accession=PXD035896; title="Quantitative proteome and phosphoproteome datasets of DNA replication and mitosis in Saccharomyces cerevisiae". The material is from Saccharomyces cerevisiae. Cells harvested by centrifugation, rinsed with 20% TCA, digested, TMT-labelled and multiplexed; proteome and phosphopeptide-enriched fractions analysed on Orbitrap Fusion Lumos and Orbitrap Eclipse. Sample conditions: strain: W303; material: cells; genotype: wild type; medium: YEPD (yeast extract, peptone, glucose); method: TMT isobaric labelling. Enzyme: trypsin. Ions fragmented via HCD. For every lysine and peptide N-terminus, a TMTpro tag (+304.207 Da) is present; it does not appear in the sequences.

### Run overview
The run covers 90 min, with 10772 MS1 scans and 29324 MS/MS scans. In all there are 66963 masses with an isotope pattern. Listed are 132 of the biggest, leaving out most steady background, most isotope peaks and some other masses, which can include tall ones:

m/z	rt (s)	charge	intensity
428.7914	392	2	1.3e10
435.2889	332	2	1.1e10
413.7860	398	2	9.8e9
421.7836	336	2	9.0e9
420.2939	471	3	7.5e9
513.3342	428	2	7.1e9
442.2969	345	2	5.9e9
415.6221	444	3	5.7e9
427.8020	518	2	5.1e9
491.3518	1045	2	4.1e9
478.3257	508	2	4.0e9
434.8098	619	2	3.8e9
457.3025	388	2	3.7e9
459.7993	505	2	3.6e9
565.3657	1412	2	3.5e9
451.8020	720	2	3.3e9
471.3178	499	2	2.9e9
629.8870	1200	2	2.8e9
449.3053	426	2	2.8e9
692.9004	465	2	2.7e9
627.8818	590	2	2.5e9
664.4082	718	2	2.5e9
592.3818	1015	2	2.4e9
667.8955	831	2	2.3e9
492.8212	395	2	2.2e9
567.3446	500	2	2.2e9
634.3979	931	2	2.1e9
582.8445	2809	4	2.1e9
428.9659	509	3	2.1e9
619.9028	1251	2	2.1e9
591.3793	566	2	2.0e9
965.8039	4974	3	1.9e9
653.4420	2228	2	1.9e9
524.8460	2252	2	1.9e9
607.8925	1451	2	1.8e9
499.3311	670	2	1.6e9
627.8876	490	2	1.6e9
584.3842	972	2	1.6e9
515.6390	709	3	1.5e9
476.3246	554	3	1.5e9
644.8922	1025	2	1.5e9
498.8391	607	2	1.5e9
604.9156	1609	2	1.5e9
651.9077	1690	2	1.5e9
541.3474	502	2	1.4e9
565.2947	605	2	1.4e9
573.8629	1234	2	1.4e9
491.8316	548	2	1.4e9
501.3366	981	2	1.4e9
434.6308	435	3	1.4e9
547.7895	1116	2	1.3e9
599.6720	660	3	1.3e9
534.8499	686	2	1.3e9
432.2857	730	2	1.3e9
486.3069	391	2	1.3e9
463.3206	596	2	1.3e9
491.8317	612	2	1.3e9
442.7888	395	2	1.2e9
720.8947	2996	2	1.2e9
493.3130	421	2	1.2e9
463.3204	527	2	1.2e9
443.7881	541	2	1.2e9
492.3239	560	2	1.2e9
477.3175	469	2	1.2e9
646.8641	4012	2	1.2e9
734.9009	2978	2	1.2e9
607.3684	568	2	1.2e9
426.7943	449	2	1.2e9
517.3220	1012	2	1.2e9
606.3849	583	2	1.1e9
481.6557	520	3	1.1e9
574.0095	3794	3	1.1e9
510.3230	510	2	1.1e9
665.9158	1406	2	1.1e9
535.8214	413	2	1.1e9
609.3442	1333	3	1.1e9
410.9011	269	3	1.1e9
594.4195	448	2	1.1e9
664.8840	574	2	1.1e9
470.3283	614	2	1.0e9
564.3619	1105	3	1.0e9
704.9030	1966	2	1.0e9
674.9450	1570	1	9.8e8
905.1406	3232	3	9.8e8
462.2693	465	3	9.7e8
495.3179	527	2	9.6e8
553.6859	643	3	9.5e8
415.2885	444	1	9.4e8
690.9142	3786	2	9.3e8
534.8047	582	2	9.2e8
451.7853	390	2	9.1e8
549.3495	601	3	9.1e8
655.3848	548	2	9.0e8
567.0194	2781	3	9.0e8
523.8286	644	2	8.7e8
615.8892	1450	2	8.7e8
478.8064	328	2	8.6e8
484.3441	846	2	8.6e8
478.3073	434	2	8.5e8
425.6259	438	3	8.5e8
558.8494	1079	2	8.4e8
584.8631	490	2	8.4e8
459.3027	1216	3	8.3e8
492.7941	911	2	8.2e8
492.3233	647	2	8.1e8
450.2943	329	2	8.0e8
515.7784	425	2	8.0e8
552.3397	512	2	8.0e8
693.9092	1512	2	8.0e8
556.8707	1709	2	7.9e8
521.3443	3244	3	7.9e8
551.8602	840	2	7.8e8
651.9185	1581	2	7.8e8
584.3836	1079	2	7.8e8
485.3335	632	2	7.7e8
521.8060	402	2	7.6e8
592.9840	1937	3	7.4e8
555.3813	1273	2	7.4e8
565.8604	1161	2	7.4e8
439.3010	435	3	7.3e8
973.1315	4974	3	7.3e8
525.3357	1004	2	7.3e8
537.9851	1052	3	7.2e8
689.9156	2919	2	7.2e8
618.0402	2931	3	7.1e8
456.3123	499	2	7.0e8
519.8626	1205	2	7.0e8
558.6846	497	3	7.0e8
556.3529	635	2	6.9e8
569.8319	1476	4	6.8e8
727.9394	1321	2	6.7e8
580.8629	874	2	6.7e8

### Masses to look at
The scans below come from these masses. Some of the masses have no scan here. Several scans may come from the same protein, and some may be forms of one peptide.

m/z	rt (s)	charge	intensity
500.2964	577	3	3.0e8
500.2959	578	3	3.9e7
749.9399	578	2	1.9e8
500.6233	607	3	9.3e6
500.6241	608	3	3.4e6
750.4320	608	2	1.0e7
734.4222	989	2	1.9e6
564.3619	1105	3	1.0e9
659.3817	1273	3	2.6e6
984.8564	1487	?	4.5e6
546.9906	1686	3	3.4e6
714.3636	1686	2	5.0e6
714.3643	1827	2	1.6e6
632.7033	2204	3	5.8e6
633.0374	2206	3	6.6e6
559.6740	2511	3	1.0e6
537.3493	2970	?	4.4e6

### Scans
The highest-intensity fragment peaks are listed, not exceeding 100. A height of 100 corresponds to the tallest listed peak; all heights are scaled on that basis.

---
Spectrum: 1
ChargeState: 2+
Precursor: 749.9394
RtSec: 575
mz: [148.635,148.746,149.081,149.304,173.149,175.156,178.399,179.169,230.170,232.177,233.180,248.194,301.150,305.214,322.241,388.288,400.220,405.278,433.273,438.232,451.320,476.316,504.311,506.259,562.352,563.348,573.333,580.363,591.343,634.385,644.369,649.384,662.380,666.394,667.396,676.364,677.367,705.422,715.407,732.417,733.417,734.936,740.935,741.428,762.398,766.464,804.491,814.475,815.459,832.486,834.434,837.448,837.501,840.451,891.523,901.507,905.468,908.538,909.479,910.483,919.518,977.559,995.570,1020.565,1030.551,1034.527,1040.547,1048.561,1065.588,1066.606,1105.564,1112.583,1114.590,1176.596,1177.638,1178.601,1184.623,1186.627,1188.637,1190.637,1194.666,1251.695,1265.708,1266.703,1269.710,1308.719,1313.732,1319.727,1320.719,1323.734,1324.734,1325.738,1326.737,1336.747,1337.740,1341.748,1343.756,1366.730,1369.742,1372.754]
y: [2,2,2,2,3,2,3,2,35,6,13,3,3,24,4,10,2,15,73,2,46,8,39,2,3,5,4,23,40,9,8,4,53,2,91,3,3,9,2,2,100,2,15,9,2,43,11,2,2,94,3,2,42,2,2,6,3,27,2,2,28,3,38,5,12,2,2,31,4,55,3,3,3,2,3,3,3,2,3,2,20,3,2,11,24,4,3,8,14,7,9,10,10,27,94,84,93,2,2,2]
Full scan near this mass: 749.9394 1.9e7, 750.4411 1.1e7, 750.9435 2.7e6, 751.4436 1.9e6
Call: QASAAVSEK, confident
Identified fragments:
  301.150 int. ASAA
  305.214 cleaved tag
  405.278 a1
  433.273 b1
  451.320 y1
  476.316 a2
  504.311 b2
  562.352 y2-H2O
  563.348 a3
  573.333 b3-H2O
  580.363 y2
  591.343 b3
  634.385 a4
  644.369 b4-H2O
  649.384 y3-H2O
  662.380 b4
  667.396 y3
  705.422 a5
  715.407 b5-H2O
  733.417 b5
  740.935 precursor-H2O^2+
  741.428 precursor-NH3^2+
  766.464 y4
  804.491 a6
  814.475 b6-H2O
  815.459 b6-NH3
  832.486 b6
  837.501 y5
  891.523 a7
  901.507 b7-H2O
  908.538 y6
  919.518 b7
  977.559 y7-H2O
  995.570 y7
  1020.565 a8
  1030.551 b8-H2O
  1048.561 b8
  1066.606 y8

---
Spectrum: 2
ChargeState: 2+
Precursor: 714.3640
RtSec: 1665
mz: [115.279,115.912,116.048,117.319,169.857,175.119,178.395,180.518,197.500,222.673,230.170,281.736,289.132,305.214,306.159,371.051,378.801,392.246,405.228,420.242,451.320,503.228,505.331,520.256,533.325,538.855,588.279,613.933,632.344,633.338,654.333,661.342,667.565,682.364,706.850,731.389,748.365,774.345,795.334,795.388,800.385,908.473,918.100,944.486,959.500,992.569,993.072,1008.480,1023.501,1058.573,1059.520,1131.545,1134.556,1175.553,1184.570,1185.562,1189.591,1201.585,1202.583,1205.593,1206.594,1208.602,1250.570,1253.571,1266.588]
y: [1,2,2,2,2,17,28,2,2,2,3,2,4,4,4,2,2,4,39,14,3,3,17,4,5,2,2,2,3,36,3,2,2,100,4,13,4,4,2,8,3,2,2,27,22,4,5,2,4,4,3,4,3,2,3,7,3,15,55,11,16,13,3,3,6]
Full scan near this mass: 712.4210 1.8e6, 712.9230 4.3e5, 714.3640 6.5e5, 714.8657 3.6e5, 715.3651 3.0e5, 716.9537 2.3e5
Call: DIM[Oxidation]DIDVMR, confident
Identified fragments:
  175.119 y1
  289.132 y2-NH3
  305.214 cleaved tag
  306.159 y2
  392.246 a1
  405.228 y3
  420.242 b1
  503.228 y4-NH3
  505.331 a2
  520.256 y4
  533.325 b2
  633.338 y5
  682.364 precursor-CH4SO^2+
  731.389 b4-CH4SO
  748.365 y6
  795.388 b4
  908.473 b5
  944.486 y8-CH4SO
  959.500 b6-CH4SO
  1008.480 y8
  1023.501 b6
  1058.573 b7-CH4SO

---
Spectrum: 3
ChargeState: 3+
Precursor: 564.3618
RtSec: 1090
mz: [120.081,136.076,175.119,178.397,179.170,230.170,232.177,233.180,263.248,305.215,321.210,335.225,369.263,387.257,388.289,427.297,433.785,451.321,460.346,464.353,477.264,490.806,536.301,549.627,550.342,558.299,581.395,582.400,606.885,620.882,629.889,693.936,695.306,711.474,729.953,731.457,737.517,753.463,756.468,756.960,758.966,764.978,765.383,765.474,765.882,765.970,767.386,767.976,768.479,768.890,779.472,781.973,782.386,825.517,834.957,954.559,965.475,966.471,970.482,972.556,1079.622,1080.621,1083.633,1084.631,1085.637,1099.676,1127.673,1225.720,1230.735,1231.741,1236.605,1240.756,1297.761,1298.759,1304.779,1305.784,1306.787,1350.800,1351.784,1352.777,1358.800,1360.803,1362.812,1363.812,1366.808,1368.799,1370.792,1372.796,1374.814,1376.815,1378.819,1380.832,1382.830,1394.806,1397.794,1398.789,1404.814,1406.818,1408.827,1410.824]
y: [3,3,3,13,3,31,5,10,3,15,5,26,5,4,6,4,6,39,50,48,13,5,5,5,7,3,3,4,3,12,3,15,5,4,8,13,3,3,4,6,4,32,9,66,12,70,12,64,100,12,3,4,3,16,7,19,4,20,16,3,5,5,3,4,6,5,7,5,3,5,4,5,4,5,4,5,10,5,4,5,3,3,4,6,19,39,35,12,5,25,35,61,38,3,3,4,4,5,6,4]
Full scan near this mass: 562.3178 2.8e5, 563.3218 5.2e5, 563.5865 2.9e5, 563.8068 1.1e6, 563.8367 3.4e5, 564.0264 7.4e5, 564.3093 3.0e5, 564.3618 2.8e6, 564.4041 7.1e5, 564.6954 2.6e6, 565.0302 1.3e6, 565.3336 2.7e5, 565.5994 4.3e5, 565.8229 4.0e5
Call: KEGGFLK, confident
Identified fragments:
  120.081 imm F
  305.215 cleaved tag
  369.263 b1^2+
  433.785 b2^2+
  451.321 y1
  490.806 b4^2+
  620.882 b6^2+
  711.474 y3
  737.517 b1
  825.517 y5
  954.559 y6
  1099.676 a5
  1127.673 b5
  1240.756 b6

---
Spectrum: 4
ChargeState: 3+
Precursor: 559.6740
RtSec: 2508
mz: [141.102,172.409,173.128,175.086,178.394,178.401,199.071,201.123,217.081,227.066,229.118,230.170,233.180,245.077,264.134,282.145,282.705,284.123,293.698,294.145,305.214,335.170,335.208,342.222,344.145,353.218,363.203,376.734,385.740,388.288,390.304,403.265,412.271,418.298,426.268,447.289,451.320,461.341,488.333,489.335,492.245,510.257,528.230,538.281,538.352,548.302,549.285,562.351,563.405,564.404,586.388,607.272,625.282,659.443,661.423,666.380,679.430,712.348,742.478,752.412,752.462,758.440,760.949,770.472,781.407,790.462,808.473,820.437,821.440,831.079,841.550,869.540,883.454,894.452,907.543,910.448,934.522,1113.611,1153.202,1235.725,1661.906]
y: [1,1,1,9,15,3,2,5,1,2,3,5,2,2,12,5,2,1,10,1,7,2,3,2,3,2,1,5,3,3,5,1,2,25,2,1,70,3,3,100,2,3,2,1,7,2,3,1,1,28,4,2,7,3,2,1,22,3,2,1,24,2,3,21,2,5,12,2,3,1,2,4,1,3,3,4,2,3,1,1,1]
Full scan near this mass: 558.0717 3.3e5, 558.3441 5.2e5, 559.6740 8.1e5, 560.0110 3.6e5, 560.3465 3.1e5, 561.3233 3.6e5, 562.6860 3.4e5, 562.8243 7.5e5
Call: IAPPSVEDLK, confident
Identified fragments:
  201.123 int. VE-CO
  217.081 int. ED-CO
  227.066 int. ED-H2O
  229.118 int. VE
  245.077 int. ED
  264.134 int. PPS-H2O
  282.145 int. PPS
  282.705 y2^2+
  305.214 cleaved tag
  344.145 int. VED
  390.304 a1
  418.298 b1
  451.320 y1
  461.341 a2
  489.335 b2
  510.257 int. PPSVE
  528.230 int. PSVED
  564.404 y2
  586.388 b3
  625.282 int. PPSVED
  661.423 y3-H2O
  679.430 y3
  742.478 a5
  752.462 b5-H2O
  770.472 b5
  790.462 y4-H2O
  808.473 y4
  841.550 a6
  869.540 b6
  907.543 y5
  1113.611 b8

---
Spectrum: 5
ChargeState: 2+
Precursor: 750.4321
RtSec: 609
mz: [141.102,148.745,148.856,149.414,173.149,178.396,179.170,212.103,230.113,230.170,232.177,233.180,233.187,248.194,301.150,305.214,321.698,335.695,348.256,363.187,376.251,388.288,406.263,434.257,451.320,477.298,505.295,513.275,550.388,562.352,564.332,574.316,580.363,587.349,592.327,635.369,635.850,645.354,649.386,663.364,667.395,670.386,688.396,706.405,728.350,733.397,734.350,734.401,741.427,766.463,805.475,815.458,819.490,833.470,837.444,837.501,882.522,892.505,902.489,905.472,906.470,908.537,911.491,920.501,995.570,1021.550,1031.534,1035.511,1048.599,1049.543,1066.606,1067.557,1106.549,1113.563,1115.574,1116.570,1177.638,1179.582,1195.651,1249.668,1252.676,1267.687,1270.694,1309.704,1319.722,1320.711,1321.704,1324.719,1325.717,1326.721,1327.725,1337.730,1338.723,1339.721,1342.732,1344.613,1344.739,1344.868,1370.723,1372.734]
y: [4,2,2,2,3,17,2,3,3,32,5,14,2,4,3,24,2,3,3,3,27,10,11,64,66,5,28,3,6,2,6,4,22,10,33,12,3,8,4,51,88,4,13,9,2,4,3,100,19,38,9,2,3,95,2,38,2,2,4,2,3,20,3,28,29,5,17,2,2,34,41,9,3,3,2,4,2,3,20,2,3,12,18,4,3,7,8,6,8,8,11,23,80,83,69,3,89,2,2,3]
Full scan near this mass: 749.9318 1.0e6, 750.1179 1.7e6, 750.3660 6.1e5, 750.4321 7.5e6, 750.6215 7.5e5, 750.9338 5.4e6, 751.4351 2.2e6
Relative to scan 1, this peptide measures about 0.99 Da heavier. Shared peaks include that scan's y1, y2, y3, y4, y5, y6, y7 and y8. Shifted by that mass: that scan's b1 to 434.257, b2 to 505.295, b3 to 592.327, b4 to 663.364, b5 to 734.401.
Call: Q[Deamidated]ASAAVSEK, confident
Identified fragments:
  212.103 int. ASA-H2O
  230.113 int. ASA
  301.150 int. ASAA
  305.214 cleaved tag
  406.263 a1
  434.257 b1
  451.320 y1
  477.298 a2
  505.295 b2
  562.352 y2-H2O
  564.332 a3
  574.316 b3-H2O
  580.363 y2
  592.327 b3
  635.369 a4
  645.354 b4-H2O
  649.386 y3-H2O
  663.364 b4
  667.395 y3
  706.405 a5
  734.401 b5
  741.427 precursor-H2O^2+
  766.463 y4
  805.475 a6
  815.458 b6-H2O
  819.490 y5-H2O
  833.470 b6
  837.501 y5
  892.505 a7
  902.489 b7-H2O
  908.537 y6
  920.501 b7
  995.570 y7
  1021.550 a8
  1031.534 b8-H2O
  1048.599 y8-H2O
  1049.543 b8
  1066.606 y8

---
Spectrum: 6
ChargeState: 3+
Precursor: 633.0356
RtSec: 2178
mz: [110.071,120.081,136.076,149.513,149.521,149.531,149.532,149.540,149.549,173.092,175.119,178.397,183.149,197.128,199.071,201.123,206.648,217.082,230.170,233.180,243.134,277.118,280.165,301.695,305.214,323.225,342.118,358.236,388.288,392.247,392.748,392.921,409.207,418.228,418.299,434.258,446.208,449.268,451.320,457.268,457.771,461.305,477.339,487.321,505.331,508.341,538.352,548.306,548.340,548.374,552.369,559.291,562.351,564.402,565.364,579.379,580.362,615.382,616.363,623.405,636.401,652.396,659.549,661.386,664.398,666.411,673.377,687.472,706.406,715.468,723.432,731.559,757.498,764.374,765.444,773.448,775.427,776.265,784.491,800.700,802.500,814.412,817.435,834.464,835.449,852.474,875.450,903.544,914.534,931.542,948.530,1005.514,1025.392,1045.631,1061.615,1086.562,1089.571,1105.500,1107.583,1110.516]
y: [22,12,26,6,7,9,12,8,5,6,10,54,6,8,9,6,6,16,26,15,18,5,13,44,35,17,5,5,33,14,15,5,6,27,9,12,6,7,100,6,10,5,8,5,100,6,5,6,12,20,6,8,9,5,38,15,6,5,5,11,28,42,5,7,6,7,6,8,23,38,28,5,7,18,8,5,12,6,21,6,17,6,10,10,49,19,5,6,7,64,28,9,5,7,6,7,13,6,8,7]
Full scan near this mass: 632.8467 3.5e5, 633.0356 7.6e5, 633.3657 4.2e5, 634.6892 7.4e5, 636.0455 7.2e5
Call: SLPISEIEASNK picked at isotope +1, confident
Identified fragments:
  199.071 int. SE-H2O
  201.123 int. IS
  217.082 int. SE
  243.134 int. EI
  305.214 cleaved tag
  392.247 b1
  418.228 y5-NH3^2+
  451.320 y1
  477.339 a2
  487.321 b2-H2O
  505.331 b2
  548.340 y2-NH3
  565.364 y2
  652.396 y3
  687.472 a4
  706.406 y4-NH3
  715.468 b4
  723.432 y4
  784.491 b5-H2O
  802.500 b5
  834.464 y5-H2O
  835.449 y5-NH3
  852.474 y5
  903.544 a6
  931.542 b6
  948.530 y6-NH3

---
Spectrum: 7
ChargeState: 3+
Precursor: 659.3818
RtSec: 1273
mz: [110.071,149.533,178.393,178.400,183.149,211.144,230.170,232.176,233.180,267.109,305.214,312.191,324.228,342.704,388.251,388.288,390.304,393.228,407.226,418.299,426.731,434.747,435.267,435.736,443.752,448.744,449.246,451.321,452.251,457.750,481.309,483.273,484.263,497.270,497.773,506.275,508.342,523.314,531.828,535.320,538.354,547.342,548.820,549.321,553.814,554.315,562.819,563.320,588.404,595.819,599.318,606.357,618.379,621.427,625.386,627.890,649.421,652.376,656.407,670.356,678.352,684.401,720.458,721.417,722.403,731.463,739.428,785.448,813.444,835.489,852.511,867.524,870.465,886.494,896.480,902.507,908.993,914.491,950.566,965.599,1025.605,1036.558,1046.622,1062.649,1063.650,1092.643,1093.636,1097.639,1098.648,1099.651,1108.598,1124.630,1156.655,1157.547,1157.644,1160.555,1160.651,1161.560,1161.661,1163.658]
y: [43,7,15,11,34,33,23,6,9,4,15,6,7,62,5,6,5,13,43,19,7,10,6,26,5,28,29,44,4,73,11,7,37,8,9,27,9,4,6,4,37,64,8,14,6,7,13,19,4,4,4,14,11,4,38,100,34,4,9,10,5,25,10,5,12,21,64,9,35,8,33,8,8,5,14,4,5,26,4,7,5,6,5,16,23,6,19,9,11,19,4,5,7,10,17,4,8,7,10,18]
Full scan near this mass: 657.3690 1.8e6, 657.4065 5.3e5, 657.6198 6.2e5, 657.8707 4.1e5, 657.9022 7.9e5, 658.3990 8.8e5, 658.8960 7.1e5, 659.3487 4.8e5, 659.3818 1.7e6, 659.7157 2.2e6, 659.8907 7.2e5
Call: IEHETPLLNSSK, confident
Identified fragments:
  110.071 imm H
  183.149 int. PL-CO
  211.144 int. PL
  267.109 int. EH
  305.214 cleaved tag
  312.191 int. TPL
  324.228 int. PLL
  342.704 b3^2+
  390.304 a1
  407.226 b4^2+
  418.299 b1
  448.744 b5-H2O^2+
  449.246 b5-H2O^2+ iso1
  451.321 y1
  457.750 b5^2+
  497.270 b6-H2O^2+
  497.773 b6-H2O^2+ iso1
  506.275 b6^2+
  523.314 y7-NH3^2+
  531.828 y7^2+
  538.354 y2
  547.342 b2
  553.814 b7-H2O^2+
  554.315 b7-H2O^2+ iso1
  562.819 b7^2+
  625.386 y3
  656.407 a3
  684.401 b3
  721.417 y4-H2O
  722.403 y4-NH3
  739.428 y4
  785.448 a4
  813.444 b4
  835.489 y5-NH3
  852.511 y5
  886.494 a5
  896.480 b5-H2O
  914.491 b5
  965.599 y6
  1062.649 y7
  1124.630 b7

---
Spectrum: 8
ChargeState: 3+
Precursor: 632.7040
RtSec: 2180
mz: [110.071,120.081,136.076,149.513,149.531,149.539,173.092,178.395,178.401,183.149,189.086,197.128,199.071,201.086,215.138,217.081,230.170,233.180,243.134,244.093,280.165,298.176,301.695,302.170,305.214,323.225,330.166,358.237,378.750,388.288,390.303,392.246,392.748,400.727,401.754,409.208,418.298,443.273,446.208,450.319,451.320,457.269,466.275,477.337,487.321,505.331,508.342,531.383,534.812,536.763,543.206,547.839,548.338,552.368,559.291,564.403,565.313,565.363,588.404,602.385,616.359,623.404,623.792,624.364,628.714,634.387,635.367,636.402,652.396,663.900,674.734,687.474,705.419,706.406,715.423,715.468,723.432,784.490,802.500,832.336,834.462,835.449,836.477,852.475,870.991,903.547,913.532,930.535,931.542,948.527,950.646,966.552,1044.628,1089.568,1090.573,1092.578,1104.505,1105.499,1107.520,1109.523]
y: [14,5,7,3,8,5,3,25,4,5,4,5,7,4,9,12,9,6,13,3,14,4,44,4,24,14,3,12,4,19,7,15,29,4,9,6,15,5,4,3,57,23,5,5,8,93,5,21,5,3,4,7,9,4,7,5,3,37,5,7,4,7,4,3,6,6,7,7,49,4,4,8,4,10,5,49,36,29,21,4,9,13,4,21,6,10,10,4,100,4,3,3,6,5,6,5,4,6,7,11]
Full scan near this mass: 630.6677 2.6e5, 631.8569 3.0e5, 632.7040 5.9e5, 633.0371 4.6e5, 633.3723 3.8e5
Call: SLPISEIEASNK, confident
Identified fragments:
  173.092 int. EA-CO
  189.086 int. SE-CO
  199.071 int. SE-H2O
  201.086 int. EA
  215.138 int. EI-CO
  217.081 int. SE
  243.134 int. EI
  280.165 int. PIS-H2O
  298.176 int. PIS
  305.214 cleaved tag
  330.166 int. ISE
  392.246 b1
  451.320 y1
  477.337 a2
  487.321 b2-H2O
  505.331 b2
  548.338 y2-NH3
  565.363 y2
  602.385 b3
  634.387 y3-H2O
  635.367 y3-NH3
  652.396 y3
  687.474 a4
  705.419 y4-H2O
  706.406 y4-NH3
  715.468 b4
  723.432 y4
  784.490 b5-H2O
  802.500 b5
  834.462 y5-H2O
  835.449 y5-NH3
  852.475 y5
  903.547 a6
  913.532 b6-H2O
  931.542 b6
  948.527 y6-NH3
  1044.628 b7

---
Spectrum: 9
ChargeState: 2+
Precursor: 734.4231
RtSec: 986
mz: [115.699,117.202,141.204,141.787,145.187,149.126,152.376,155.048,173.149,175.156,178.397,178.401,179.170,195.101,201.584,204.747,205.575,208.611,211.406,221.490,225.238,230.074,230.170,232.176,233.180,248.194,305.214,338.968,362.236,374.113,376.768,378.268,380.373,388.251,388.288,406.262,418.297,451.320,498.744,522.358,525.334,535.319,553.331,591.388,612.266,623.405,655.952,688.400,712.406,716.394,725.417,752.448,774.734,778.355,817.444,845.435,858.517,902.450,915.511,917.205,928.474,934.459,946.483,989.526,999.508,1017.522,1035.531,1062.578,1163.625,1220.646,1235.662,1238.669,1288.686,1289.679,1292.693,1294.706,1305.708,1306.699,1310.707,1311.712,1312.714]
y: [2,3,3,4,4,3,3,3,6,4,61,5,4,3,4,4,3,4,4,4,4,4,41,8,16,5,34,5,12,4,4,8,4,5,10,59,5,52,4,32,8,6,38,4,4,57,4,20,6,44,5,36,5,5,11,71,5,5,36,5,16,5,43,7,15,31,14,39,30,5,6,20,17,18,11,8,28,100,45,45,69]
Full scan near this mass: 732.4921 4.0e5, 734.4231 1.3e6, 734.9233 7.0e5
Call: TFYETAK, confident
Identified fragments:
  305.214 cleaved tag
  378.268 a1
  406.262 b1
  451.320 y1
  522.358 y2
  525.334 a2
  535.319 b2-H2O
  553.331 b2
  623.405 y3
  688.400 a3
  716.394 b3
  725.417 precursor-H2O^2+
  752.448 y4
  817.444 a4
  845.435 b4
  915.511 y5
  928.474 b5-H2O
  946.483 b5
  989.526 a6
  999.508 b6-H2O
  1017.522 b6
  1062.578 y6

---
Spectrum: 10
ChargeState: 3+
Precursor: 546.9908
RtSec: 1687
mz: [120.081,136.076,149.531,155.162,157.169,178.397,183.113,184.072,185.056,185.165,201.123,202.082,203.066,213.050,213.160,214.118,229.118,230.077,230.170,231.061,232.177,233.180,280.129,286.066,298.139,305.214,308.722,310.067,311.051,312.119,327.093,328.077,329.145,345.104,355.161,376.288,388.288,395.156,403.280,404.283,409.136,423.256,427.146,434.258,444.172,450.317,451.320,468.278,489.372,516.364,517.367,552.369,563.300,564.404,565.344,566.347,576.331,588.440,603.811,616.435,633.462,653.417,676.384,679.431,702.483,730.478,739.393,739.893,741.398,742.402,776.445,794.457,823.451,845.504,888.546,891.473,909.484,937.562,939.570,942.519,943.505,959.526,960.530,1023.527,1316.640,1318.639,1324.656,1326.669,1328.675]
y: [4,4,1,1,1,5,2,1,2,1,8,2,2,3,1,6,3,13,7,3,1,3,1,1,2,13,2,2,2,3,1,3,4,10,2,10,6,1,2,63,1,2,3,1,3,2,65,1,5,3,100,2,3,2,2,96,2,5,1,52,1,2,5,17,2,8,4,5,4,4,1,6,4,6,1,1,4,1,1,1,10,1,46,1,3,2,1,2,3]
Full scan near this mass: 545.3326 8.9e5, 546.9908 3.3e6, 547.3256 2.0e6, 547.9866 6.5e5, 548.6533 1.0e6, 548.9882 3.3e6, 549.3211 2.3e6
Call: VIVNDDLDK, confident
Identified fragments:
  185.165 int. IV-CO
  201.123 int. DL-CO
  202.082 int. ND-CO
  203.066 int. DD-CO
  213.160 int. IV
  214.118 int. VN
  229.118 int. DL
  230.077 int. ND
  231.061 int. DD
  305.214 cleaved tag
  329.145 int. VND
  345.104 int. NDD
  376.288 a1
  404.283 b1
  444.172 int. VNDD
  451.320 y1
  489.372 a2
  517.367 b2
  566.347 y2
  588.440 a3
  616.435 b3
  679.431 y3
  702.483 a4
  730.478 b4
  776.445 y4-H2O
  794.457 y4
  845.504 b5
  891.473 y5-H2O
  909.484 y5
  942.519 b6-H2O
  943.505 b6-NH3
  960.530 b6
  1023.527 y6

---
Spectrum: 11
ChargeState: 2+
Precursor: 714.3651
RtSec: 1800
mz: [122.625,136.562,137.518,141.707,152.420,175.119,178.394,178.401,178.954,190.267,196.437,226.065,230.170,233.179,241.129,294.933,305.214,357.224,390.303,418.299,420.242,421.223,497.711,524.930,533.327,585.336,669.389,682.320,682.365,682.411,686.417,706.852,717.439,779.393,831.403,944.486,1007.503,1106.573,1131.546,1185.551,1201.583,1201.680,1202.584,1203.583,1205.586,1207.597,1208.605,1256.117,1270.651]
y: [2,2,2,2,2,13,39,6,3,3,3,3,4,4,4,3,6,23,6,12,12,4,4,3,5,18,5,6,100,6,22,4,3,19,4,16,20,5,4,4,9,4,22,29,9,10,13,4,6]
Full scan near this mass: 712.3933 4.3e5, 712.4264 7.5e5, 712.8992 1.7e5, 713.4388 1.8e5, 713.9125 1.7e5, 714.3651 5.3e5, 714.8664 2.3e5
The same precursor as scan 2, but 2 min later. A modification may sit on another residue here, which would move the fragments between the two sites. Recurring here: that scan's b1, b2 and y1.
Call: DIMDIDVM[Oxidation]R, confident
Identified fragments:
  175.119 y1
  305.214 cleaved tag
  357.224 y3-CH4SO
  420.242 b1
  421.223 y3
  533.327 b2
  585.336 y5-CH4SO
  682.365 precursor-CH4SO^2+
  779.393 b4
  831.403 y7-CH4SO
  944.486 y8-CH4SO
  1007.503 b6
  1106.573 b7

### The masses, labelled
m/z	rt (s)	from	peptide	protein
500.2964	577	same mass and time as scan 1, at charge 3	QASAAVSEK	ZEO1
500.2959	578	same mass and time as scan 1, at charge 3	QASAAVSEK	ZEO1
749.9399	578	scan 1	QASAAVSEK	ZEO1
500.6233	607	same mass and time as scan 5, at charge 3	Q[Deamidated]ASAAVSEK	ZEO1
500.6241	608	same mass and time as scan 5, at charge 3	Q[Deamidated]ASAAVSEK	ZEO1
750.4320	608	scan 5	Q[Deamidated]ASAAVSEK	ZEO1
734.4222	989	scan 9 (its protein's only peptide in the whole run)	TFYETAK	YCP4 (rests on one peptide)
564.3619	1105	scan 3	KEGGFLK	ZEO1
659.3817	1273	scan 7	IEHETPLLNSSK	APD1
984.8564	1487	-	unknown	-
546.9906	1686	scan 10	VIVNDDLDK	GUK1
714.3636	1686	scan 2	DIM[Oxidation]DIDVMR	APD1
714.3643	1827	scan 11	DIMDIDVM[Oxidation]R	APD1
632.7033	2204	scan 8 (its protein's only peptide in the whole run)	SLPISEIEASNK	BTN2 (rests on one peptide)
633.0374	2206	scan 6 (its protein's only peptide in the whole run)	SLPISEIEASNK picked at isotope +1	BTN2 (rests on one peptide)
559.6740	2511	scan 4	IAPPSVEDLK	GUK1
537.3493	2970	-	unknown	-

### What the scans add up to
- Scans 1, 3 and 5: 2 peptides of Protein ZEO1 (ZEO1, Q08245). These scans cover residues 83-91 and 96-102 of its 113 residues.
- Scans 2, 7 and 11: 2 peptides of Actin patches distal protein 1 (APD1, P38281). These scans cover residues 64-75 and 136-144 of its 316 residues.
- Scans 4 and 10: 2 peptides of Guanylate kinase (GUK1, P15454). These scans cover residues 121-130 and 166-174 of its 187 residues.